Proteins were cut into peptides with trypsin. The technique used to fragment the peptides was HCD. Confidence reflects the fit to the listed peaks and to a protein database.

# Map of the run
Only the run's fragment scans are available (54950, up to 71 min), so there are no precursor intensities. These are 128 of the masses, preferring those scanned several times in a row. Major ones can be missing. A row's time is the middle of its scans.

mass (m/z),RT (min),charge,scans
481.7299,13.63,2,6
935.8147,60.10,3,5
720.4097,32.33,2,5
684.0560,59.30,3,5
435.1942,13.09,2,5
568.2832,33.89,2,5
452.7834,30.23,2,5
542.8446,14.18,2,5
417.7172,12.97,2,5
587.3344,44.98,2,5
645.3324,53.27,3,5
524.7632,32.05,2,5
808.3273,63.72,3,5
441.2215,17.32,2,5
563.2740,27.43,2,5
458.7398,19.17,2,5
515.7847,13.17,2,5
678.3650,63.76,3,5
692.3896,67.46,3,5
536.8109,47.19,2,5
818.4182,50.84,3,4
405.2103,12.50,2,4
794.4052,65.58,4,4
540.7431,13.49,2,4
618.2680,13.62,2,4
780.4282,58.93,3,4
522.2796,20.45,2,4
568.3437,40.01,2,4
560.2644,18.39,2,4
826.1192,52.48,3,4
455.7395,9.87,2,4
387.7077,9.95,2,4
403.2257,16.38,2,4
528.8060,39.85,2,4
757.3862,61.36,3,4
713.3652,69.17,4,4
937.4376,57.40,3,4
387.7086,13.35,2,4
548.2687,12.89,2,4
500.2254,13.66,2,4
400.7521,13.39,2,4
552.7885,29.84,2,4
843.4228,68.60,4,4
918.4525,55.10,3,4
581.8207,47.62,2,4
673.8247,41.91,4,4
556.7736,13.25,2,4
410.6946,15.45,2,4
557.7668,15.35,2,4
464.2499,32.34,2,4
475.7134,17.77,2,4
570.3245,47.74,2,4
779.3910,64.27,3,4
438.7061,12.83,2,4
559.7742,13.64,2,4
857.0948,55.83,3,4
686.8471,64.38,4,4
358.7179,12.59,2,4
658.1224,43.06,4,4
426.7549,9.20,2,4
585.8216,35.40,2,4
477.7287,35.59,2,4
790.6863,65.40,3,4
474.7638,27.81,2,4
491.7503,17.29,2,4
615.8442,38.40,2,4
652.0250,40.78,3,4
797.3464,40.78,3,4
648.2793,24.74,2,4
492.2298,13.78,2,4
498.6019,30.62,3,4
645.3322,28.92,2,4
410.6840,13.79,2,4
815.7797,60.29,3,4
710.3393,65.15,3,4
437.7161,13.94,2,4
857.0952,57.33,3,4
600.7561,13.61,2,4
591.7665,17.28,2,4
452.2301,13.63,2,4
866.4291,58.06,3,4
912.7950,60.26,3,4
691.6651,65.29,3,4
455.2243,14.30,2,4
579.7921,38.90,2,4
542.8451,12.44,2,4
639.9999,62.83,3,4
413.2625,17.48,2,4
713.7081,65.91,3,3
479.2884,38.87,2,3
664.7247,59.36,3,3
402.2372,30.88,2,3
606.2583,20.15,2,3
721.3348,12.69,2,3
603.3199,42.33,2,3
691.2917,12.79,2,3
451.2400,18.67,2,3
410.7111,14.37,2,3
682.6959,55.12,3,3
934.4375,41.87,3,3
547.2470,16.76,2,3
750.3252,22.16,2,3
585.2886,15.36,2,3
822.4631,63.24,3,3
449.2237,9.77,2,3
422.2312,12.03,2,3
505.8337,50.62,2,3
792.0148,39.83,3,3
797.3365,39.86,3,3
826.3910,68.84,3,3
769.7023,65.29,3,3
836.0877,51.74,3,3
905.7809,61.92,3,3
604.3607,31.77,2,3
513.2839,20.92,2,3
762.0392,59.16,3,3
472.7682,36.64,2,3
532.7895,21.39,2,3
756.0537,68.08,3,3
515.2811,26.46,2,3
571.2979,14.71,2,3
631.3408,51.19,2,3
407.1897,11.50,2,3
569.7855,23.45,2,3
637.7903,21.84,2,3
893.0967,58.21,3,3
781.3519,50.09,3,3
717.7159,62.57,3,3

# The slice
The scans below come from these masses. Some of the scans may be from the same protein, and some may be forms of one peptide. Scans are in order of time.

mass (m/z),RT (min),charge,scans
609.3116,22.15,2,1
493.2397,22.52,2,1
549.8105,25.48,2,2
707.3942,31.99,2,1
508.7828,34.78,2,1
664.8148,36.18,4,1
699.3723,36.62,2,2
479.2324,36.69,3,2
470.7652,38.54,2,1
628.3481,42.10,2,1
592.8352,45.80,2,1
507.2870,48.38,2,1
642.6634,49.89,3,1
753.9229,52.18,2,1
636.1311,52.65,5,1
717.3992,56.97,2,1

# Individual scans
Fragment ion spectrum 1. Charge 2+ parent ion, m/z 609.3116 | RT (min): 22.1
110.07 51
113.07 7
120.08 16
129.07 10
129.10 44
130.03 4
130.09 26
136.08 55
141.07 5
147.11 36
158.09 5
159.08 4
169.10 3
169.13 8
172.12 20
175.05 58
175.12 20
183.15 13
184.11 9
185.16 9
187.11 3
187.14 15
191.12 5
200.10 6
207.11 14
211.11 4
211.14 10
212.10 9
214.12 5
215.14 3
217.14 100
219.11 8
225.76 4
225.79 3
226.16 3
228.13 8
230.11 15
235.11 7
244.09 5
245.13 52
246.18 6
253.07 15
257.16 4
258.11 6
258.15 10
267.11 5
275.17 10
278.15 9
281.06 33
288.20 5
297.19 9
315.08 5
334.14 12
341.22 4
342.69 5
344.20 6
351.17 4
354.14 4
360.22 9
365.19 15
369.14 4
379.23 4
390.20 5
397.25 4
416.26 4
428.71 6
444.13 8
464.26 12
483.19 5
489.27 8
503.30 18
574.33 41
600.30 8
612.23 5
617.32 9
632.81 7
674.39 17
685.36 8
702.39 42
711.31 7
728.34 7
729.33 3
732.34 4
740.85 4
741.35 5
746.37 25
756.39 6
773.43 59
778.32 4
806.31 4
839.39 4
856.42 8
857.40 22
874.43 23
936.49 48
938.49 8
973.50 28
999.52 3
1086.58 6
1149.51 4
What each peak is: 147.11 y1, 246.18 y2, 360.22 y3, 489.27 y4, 617.32 y5, 746.37 y6, 874.43 y7, 973.50 y8, 1086.58 y9, 245.13 b2, 344.20 b3, 129.10 y1-H2O, 130.09 y1-NH3, 729.33 y6-NH3, 856.42 y7-H2O, 857.40 y7-NH3, 428.71 y7-H2O^2, 217.14 a2, 341.22 int(LVQ)
First choice: MLVQEQENVK
Conf.: very high

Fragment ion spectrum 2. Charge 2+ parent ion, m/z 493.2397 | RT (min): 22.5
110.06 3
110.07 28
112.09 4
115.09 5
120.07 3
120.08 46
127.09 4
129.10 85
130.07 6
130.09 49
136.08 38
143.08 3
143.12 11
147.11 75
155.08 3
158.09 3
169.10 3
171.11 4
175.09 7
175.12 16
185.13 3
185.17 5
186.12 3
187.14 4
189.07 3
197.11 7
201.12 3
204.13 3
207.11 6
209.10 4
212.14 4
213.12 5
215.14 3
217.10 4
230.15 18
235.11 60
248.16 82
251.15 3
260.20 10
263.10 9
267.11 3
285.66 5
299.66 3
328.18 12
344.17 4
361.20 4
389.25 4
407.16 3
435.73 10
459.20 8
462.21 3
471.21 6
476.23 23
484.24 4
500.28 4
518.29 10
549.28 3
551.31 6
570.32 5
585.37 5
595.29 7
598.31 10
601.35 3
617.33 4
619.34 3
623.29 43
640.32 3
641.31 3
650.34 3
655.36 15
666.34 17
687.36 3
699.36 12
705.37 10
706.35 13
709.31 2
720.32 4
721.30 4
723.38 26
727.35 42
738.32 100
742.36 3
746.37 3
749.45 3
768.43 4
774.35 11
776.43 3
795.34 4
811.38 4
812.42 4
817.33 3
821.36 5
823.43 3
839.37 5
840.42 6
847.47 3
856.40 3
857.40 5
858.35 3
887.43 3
What each peak is: 147.11 y1, 248.16 y2, 723.38 y6, 435.73 y7^2, 263.10 b2, 476.23 b4, 623.29 b5, 738.32 b6, 839.37 b7, 129.10 y1-H2O, 130.09 y1-NH3, 230.15 y2-H2O, 705.37 y6-H2O, 706.35 y6-NH3, 459.20 b4-NH3, 720.32 b6-H2O, 721.30 b6-NH3, 821.36 b7-H2O, 235.11 a2, 484.24 prec-H2O^2, 361.20 int(FGR), 112.09 immonium R-NH3, 120.08 immonium F
First choice: DFGRFDTK
Conf.: very high

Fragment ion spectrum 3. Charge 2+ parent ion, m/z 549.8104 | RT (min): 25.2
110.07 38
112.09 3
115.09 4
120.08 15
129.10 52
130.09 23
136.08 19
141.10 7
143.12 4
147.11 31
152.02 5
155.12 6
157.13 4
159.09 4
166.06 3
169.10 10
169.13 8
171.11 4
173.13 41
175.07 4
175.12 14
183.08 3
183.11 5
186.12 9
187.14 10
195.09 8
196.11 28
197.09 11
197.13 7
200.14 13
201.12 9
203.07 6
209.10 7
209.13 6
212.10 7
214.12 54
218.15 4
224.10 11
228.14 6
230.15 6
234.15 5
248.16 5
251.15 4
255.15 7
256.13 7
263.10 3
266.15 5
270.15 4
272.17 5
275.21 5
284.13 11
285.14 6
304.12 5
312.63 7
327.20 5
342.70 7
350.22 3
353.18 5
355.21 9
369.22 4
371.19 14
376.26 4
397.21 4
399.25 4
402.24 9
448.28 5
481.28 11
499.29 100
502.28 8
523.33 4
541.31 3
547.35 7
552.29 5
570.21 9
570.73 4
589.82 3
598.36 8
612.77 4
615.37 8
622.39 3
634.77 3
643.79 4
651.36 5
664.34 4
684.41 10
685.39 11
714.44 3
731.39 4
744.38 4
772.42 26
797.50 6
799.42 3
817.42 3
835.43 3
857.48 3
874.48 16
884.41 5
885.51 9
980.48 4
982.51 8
What each peak is: 147.11 y1, 234.15 y2, 402.24 y4, 499.29 y5, 598.36 y6, 685.39 y7, 772.42 y8, 885.51 y9, 214.12 b2, 327.20 b3, 129.10 y1-H2O, 130.09 y1-NH3, 481.28 y5-H2O, 196.11 b2-H2O, 197.09 b2-NH3, 397.21 b4-NH3, 186.12 a2, 256.13 int(PAS), 266.15 int(PPA), 353.18 int(PPAS), 371.19 int(SSVP)
First choice: VNLSSVPPASK
Conf.: very high

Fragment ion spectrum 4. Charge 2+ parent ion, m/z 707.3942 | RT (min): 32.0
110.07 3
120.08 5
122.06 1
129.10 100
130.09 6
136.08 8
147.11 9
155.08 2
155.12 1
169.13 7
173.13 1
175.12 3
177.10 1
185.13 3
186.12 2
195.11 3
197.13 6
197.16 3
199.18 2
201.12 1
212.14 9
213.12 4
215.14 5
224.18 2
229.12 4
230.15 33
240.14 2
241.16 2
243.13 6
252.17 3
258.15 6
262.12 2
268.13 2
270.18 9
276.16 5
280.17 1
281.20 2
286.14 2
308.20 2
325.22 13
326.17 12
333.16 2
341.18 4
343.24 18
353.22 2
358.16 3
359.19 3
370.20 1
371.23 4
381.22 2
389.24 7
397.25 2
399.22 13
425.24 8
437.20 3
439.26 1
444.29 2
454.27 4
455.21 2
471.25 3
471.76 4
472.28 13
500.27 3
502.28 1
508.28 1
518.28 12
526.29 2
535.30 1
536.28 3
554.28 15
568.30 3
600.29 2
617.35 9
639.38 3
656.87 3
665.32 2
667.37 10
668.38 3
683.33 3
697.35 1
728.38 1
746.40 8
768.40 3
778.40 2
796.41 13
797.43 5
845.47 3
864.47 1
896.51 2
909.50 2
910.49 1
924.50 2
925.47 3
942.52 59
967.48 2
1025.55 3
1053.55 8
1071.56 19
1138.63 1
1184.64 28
What each peak is: 147.11 y1, 276.16 y2, 389.24 y3, 518.28 y4, 617.35 y5, 746.40 y6, 845.47 y7, 942.52 y8, 471.76 y8^2, 1071.56 y9, 1184.64 y10, 656.87 y11^2, 230.15 b2, 343.24 b3, 472.28 b4, 399.22 b7^2, 896.51 b8, 1025.55 b9, 1138.63 b10, 129.10 y1-H2O, 130.09 y1-NH3, 258.15 y2-H2O, 371.23 y3-H2O, 500.27 y4-H2O, 728.38 y6-H2O, 924.50 y8-H2O, 1053.55 y9-H2O, 212.14 b2-H2O, 213.12 b2-NH3, 325.22 b3-H2O, 454.27 b4-H2O, 169.13 int(PV-CO), 197.13 int(PV), 201.12 int(VE-CO), 215.14 int(LE-CO), 229.12 int(VE), 243.13 int(LE), 326.17 int(EPV), 358.16 int(EVE), 425.24 int(PVEV), 439.26 int(LEPV), 455.21 int(EPVE), 471.25 int(EVEL), 554.28 int(PVEVE), 667.37 int(PVEVEL)
First choice: TKLEPVEVELEK
Conf.: very high

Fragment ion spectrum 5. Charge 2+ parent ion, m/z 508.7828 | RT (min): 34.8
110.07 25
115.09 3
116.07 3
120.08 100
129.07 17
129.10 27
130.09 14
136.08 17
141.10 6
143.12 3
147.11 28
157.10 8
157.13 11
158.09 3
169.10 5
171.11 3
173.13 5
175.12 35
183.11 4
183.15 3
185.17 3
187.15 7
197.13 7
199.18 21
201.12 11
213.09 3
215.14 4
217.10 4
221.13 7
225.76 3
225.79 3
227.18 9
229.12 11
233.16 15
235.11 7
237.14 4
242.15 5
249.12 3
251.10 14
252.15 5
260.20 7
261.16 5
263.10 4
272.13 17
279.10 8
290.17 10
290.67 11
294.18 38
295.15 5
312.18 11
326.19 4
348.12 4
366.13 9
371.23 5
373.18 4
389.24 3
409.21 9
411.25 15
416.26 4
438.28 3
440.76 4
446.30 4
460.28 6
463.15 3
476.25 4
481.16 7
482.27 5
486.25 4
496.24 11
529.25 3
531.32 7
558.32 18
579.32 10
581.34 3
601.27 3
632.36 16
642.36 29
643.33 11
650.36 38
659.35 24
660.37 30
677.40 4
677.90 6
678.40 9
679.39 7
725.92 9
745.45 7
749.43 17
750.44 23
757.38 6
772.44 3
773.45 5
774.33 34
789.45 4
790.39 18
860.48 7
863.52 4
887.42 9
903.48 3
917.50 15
What each peak is: 147.11 y1, 260.20 y2, 389.24 y3, 460.28 y4, 531.32 y5, 632.36 y6, 745.45 y7, 860.48 y8, 917.50 y9, 157.10 b2, 272.13 b3, 486.25 b5, 757.38 b8, 130.09 y1-NH3, 371.23 y3-H2O, 129.10 a2
First choice: VGDLTAAELK
Conf.: very high

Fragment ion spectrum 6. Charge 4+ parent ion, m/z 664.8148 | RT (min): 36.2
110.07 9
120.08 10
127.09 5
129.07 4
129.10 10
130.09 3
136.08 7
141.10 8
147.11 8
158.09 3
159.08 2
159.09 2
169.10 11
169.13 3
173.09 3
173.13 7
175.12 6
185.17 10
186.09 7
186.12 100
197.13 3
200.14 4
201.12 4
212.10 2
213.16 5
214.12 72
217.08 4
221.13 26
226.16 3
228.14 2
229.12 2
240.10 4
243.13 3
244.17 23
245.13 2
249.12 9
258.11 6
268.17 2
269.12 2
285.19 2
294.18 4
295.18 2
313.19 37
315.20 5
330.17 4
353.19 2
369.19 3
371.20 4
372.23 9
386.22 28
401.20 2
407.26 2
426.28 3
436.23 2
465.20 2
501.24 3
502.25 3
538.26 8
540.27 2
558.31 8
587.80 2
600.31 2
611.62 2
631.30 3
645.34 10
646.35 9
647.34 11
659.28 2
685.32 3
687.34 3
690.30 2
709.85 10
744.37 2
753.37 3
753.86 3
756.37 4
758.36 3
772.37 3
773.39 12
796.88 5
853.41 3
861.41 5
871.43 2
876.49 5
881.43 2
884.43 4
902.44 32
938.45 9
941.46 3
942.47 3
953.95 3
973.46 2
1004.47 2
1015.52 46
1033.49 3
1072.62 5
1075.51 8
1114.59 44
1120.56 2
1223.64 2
What each peak is: 175.12 y1, 386.22 y3, 501.24 y4, 600.31 y5, 369.19 y6^2, 881.43 y8, 938.45 y9, 1075.51 y10, 538.26 y10^2, 587.80 y11^2, 709.85 y13^2, 753.37 y14^2, 796.88 y15^2, 861.41 y16^2, 953.95 y18^2, 1004.47 y19^2, 249.12 b2, 465.20 b4, 158.09 y1-NH3, 744.37 y14-H2O^2, 631.30 b6-H2O, 221.13 a2, 110.07 immonium H, 120.08 immonium F
First choice: TFTDLATGQESSPFVHGSGHVDPNR
Conf.: very high

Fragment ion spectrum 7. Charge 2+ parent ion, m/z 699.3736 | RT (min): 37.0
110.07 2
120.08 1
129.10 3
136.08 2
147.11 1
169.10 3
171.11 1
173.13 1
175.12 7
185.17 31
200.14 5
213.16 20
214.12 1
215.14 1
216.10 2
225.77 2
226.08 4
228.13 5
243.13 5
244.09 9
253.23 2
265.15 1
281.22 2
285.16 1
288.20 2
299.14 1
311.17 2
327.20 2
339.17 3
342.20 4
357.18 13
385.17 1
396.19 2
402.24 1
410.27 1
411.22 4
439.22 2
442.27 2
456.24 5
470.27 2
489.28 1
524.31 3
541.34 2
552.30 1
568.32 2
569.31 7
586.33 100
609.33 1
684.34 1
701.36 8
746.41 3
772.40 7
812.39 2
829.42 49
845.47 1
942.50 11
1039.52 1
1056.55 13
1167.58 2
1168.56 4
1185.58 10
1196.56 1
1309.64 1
What each peak is: 175.12 y1, 288.20 y2, 402.24 y3, 489.28 y4, 586.33 y5, 701.36 y6, 772.40 y7, 829.42 y8, 942.50 y9, 1056.55 y10, 1185.58 y11, 213.16 b2, 342.20 b3, 456.24 b4, 568.32 y5-H2O, 684.34 y6-NH3, 812.39 y8-NH3, 1039.52 y10-NH3, 1167.58 y11-H2O, 1168.56 y11-NH3, 439.22 b4-NH3, 552.30 b5-NH3, 609.33 b6-NH3, 185.17 a2, 171.11 int(LG), 200.14 int(NL-CO), 215.14 int(LE-CO), 216.10 int(EN-CO), 226.08 int(EN-H2O), 228.13 int(NL), 243.13 int(LE), 244.09 int(EN), 285.16 int(NLG), 299.14 int(PSN), 339.17 int(LEN-H2O), 357.18 int(LEN)
First choice: VLENLGADPSNIR
Conf.: very high

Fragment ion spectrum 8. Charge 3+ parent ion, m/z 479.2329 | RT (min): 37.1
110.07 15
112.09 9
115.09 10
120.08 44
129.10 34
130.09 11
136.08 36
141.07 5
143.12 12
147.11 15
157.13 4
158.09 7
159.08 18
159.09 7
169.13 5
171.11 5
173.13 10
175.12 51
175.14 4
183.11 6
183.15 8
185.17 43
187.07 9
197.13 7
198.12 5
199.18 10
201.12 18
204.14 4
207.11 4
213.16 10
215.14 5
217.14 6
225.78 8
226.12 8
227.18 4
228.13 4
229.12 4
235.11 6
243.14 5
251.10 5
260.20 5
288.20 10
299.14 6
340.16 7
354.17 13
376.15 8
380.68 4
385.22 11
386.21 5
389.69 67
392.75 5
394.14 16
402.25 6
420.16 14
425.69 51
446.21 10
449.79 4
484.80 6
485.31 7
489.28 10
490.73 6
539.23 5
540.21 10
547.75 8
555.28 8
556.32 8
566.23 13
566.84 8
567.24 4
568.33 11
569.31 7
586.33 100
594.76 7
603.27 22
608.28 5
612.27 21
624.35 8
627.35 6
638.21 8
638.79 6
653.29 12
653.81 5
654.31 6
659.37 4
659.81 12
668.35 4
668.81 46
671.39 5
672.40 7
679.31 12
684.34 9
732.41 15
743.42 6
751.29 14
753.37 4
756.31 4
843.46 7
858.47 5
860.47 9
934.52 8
Against scan 7, this peptide measures about 37.94 Da heavier. Shared peaks include scan 7's b2, y1, y2, y3, y4 and y5.
What each peak is: 175.12 y1, 288.20 y2, 402.25 y3, 489.28 y4, 586.33 y5, 490.73 y9^2, 547.75 y10^2, 612.27 y11^2, 668.81 y12^2, 446.21 y12^3, 213.16 b2, 158.09 y1-NH3, 385.22 y3-NH3, 569.31 y5-NH3, 539.23 y10-NH3^2, 603.27 y11-H2O^2, 659.81 y12-H2O^2, 185.17 a2, 299.14 int(PSN), 112.09 immonium R-NH3
First choice: VLENLGADPSNIR and a calcium ion in place of two protons (+37.947 Da), position not fixed by the fragments
Conf.: high

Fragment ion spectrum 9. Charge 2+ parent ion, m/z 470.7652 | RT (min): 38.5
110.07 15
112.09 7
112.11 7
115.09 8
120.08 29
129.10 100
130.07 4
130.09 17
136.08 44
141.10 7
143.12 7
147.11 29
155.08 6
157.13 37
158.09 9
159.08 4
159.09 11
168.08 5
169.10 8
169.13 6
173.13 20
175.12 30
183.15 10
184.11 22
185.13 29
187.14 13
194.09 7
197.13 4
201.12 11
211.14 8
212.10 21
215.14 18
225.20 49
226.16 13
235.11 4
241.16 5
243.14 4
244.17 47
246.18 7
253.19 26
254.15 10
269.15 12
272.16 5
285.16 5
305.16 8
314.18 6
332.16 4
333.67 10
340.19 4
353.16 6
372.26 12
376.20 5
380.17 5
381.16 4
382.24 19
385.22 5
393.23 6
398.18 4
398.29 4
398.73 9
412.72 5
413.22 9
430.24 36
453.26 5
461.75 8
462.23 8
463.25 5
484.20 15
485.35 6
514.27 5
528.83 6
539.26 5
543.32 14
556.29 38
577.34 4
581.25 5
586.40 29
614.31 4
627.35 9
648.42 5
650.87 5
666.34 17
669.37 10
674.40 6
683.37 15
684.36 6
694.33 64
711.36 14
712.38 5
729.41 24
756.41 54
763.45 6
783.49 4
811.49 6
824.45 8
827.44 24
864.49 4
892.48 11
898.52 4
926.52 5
What each peak is: 175.12 y1, 393.23 y3, 556.29 y4, 669.37 y5, 756.41 y6, 827.44 y7, 185.13 b2, 272.16 b3, 158.09 y1-NH3, 305.16 y2-NH3, 376.20 y3-NH3, 539.26 y4-NH3, 254.15 b3-H2O, 157.13 a2, 244.17 a3, 112.09 immonium R-NH3, 120.08 immonium F, 136.08 immonium Y
First choice: LASIYAFR
Conf.: very high

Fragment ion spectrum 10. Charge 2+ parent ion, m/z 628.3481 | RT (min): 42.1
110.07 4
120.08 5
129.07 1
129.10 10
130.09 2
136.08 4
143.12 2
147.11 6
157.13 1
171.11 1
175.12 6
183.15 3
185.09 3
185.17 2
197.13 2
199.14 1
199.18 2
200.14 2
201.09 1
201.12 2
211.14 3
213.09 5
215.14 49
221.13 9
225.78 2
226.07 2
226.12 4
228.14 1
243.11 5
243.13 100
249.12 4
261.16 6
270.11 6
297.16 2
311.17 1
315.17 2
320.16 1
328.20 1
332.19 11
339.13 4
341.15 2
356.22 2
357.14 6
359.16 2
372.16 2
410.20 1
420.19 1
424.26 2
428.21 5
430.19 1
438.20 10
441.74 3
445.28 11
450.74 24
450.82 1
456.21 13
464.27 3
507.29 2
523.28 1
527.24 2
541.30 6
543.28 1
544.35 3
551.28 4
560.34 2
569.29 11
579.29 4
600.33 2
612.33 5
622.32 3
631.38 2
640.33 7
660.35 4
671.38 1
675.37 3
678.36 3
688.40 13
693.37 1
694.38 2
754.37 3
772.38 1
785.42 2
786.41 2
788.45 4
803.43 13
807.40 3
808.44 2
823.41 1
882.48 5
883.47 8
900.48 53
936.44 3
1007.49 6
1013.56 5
What each peak is: -
First choice: unidentified

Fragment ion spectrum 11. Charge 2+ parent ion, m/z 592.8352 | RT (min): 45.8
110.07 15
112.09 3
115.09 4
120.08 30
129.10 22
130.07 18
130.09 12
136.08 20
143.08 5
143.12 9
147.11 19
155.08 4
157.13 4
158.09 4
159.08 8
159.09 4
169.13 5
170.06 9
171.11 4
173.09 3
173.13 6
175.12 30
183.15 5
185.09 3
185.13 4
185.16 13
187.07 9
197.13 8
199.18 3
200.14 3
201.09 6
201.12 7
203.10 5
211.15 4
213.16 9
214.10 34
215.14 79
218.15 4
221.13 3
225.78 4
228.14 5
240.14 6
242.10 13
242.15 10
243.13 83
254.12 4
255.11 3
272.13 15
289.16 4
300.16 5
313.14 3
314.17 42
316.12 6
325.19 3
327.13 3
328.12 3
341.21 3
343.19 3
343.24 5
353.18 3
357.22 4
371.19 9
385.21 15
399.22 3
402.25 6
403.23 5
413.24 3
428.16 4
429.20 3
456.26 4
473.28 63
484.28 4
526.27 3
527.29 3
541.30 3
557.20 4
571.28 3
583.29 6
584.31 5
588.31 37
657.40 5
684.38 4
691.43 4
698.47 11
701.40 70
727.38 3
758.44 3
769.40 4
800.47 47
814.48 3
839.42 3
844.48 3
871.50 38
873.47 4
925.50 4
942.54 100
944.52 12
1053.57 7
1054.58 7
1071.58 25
What each peak is: 175.12 y1, 289.16 y2, 402.25 y3, 473.28 y4, 588.31 y5, 701.40 y6, 800.47 y7, 871.50 y8, 942.54 y9, 1071.58 y10, 243.13 b2, 314.17 b3, 385.21 b4, 484.28 b5, 158.09 y1-NH3, 571.28 y5-NH3, 1053.57 y10-H2O, 527.29 y10-H2O^2, 215.14 a2, 357.22 a4, 115.09 int(AA-CO), 143.08 int(AA), 143.12 int(AV-CO), 157.13 int(AL-CO), 159.08 int(DA-CO), 171.11 int(AV), 173.09 int(EA-CO), 185.13 int(AL), 185.16 int(VL-CO), 187.07 int(DA), 200.14 int(LN-CO), 201.09 int(EA), 213.16 int(VL), 228.14 int(LN), 242.15 int(AAV), 254.12 int(EAA-H2O), 272.13 int(EAA), 300.16 int(LDA), 371.19 int(EAAV), 399.22 int(AVLD), 413.24 int(LDAL), 112.09 immonium R-NH3, 1054.58 y10-H2O isotope
First choice: IEAAVLDALNR
Conf.: very high

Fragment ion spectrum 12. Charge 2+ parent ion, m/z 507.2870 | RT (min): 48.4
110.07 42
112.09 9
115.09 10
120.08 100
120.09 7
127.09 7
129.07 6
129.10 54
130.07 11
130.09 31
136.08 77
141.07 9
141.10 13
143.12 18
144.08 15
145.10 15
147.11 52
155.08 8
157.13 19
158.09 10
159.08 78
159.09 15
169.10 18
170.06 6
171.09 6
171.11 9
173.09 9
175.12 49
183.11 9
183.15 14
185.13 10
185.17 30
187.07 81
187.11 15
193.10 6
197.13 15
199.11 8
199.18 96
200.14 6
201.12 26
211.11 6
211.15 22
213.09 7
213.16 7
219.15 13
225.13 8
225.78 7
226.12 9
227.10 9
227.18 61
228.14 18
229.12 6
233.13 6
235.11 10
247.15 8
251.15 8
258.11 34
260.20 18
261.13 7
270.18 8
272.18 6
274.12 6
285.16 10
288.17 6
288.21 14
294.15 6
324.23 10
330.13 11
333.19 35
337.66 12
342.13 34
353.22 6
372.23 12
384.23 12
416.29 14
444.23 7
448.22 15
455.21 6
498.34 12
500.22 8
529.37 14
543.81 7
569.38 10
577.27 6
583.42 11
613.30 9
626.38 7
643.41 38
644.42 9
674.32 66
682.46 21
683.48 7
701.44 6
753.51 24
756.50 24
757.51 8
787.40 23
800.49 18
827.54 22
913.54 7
What each peak is: 147.11 y1, 333.19 y2, 448.22 y3, 674.32 y5, 337.66 y5^2, 787.40 y6, 227.18 b2, 129.10 y1-H2O, 130.09 y1-NH3, 199.18 a2, 324.23 int(LLP), 342.13 int(PED), 455.21 int(LPED), 159.09 immonium W
First choice: LLLPEDWK
Conf.: very high

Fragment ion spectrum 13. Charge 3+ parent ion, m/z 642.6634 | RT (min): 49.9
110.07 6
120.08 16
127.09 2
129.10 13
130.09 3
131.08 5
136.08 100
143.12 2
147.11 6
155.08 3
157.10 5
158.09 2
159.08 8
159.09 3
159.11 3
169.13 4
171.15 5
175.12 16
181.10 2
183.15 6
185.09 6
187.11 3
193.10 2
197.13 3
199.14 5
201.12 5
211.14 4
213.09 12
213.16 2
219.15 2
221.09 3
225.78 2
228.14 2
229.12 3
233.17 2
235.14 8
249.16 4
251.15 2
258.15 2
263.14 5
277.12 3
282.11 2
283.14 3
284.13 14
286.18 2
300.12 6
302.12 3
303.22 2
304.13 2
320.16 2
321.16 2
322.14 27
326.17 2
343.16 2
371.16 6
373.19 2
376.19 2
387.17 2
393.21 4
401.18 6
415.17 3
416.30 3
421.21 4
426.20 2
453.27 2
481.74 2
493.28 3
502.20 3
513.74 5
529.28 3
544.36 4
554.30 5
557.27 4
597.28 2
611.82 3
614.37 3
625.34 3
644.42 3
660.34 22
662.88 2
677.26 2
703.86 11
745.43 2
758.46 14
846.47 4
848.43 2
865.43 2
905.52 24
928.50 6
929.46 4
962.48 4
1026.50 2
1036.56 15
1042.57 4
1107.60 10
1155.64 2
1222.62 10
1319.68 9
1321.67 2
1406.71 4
What each peak is: 175.12 y1, 303.22 y2, 416.30 y3, 544.36 y4, 758.46 y6, 905.52 y7, 453.27 y7^2, 1036.56 y8, 1107.60 y9, 554.30 y9^2, 1222.62 y10, 611.82 y10^2, 1319.68 y11, 660.34 y11^2, 1406.71 y12, 703.86 y12^2, 159.08 b2, 322.14 b3, 421.21 b4, 158.09 y1-NH3, 304.13 b3-H2O, 131.08 a2, 393.21 a4, 157.10 int(SP-CO), 159.11 int(VS-CO), 171.15 int(VV-CO), 185.09 int(SP), 187.11 int(VS), 193.10 int(GY-CO), 199.14 int(VV), 213.09 int(PD), 221.09 int(GY), 228.14 int(VQ), 235.14 int(YV-CO), 263.14 int(YV), 282.11 int(SPD-H2O), 284.13 int(PDA), 286.18 int(VVS), 300.12 int(SPD), 320.16 int(GYV), 343.16 int(DVQ), 371.16 int(SPDA), 415.17 int(PDAM), 677.26 int(PDAMFD), 120.08 immonium F, 136.08 immonium Y
First choice: TGYVVSPDAMFDVQIKR
Conf.: very high

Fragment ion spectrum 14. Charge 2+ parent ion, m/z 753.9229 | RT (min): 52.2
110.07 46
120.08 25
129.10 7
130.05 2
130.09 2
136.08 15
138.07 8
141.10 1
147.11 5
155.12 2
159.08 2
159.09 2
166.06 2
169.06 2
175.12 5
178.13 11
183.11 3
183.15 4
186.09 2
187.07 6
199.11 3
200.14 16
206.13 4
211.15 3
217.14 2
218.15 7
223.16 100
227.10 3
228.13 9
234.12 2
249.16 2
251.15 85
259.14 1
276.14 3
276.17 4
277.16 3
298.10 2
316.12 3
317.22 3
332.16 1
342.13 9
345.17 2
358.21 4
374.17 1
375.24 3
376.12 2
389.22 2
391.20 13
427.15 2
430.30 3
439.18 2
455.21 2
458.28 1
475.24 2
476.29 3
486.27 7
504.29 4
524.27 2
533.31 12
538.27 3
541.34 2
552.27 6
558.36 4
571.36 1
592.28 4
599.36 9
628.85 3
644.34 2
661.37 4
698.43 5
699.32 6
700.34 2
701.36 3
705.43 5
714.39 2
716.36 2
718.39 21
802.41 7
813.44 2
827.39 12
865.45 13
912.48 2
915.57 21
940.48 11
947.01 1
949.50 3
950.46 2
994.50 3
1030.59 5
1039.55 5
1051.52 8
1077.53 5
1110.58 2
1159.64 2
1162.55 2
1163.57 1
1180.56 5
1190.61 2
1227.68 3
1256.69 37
What each peak is: 147.11 y1, 218.15 y2, 317.22 y3, 430.30 y4, 558.36 y5, 705.43 y6, 915.57 y8, 1030.59 y9, 1159.64 y10, 1256.69 y11, 628.85 y11^2, 251.15 b2, 592.28 b5, 345.17 b6^2, 802.41 b7, 475.24 b8^2, 1077.53 b9, 1190.61 b10, 129.10 y1-H2O, 130.09 y1-NH3, 200.14 y2-H2O, 541.34 y5-NH3, 223.16 a2, 183.15 int(LP-CO), 199.11 int(PE-CO), 211.15 int(LP), 227.10 int(PE), 276.14 int(FQ), 342.13 int(PED), 358.21 int(PLF), 389.22 int(LFQ), 439.18 int(PEDP), 455.21 int(LPED), 486.27 int(PLFQ), 552.27 int(PEDPL), 599.36 int(PLFQL), 698.43 int(PLFQLV), 110.07 immonium H, 120.08 immonium F
First choice: HLPEDPLFQLVAK
Conf.: very high

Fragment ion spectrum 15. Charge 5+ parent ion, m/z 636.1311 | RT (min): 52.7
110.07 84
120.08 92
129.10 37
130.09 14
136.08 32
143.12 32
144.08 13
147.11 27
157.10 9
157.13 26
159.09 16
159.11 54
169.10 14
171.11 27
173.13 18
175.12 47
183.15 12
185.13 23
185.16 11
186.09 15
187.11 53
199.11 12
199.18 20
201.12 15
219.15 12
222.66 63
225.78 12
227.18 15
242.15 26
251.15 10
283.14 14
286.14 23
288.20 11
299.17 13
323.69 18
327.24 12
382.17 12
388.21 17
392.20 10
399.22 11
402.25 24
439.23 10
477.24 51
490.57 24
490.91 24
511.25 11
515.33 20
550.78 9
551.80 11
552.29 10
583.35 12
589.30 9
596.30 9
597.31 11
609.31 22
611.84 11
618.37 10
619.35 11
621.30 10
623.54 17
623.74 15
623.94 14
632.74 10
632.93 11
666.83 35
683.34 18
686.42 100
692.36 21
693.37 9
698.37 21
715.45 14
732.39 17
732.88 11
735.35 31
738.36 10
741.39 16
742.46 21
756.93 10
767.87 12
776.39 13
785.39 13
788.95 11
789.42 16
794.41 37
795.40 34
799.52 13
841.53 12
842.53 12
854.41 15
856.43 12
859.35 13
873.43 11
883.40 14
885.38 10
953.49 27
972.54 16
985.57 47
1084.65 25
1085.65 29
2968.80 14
What each peak is: 175.12 y1, 222.66 y3^2, 323.69 y5^2, 388.21 y6^2, 551.80 y9^2, 609.31 y10^2, 666.83 y11^2, 735.35 y12^2, 490.57 y12^3, 583.35 b5, 611.84 b10^2, 741.39 b13^2, 692.36 b18^3, 873.43 b23^3, 732.39 b13-H2O^2, 732.88 b13-NH3^2, 789.42 b14-NH3^2, 632.74 prec-NH3^5, 110.07 immonium H, 490.91 y12^3 isotope, 632.93 prec-NH3^5 isotope
First choice: RLAEIIEM(ox)IHTASLIHDDVLDESDIRR
Conf.: high

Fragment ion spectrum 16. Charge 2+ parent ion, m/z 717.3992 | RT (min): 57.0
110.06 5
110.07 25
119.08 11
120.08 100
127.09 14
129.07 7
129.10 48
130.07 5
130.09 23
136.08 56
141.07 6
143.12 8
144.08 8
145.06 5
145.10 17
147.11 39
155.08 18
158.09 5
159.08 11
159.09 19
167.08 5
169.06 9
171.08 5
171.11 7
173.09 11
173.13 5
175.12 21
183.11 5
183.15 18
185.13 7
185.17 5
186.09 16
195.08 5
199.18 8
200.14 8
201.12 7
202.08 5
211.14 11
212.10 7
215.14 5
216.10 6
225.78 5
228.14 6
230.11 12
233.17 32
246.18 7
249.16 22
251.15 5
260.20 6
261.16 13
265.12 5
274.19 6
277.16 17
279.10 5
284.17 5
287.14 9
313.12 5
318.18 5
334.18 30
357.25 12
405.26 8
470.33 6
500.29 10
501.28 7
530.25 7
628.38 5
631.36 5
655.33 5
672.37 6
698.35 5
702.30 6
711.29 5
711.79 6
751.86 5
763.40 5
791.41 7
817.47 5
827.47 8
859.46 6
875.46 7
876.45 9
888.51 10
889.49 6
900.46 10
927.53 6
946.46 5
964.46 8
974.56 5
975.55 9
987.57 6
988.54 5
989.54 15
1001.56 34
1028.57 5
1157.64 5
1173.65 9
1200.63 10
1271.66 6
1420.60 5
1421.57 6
What each peak is: 147.11 y1, 260.20 y2, 791.41 y7, 1001.56 y9, 501.28 y9^2, 1157.64 y11, 277.16 b2, 334.18 b3, 859.46 b8, 129.10 y1-H2O, 130.09 y1-NH3, 672.37 y6-H2O, 249.16 a2, 655.33 int(PLTDLD), 136.08 immonium Y
First choice: LYGVPLTDLDSIK
Conf.: very high

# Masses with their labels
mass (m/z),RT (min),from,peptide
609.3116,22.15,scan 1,MLVQEQENVK
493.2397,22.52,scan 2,DFGRFDTK
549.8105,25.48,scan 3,VNLSSVPPASK
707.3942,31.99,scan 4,TKLEPVEVELEK
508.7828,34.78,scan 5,VGDLTAAELK
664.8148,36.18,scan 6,TFTDLATGQESSPFVHGSGHVDPNR
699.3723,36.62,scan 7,VLENLGADPSNIR
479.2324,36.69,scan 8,"VLENLGADPSNIR, carrying a calcium ion in place of two protons (+37.947 Da) at an undetermined site"
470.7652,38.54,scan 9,LASIYAFR
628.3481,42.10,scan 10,unknown
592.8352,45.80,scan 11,IEAAVLDALNR
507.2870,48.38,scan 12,LLLPEDWK
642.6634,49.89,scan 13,TGYVVSPDAMFDVQIKR
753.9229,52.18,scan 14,HLPEDPLFQLVAK
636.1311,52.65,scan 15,RLAEIIEM(ox)IHTASLIHDDVLDESDIRR
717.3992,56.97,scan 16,LYGVPLTDLDSIK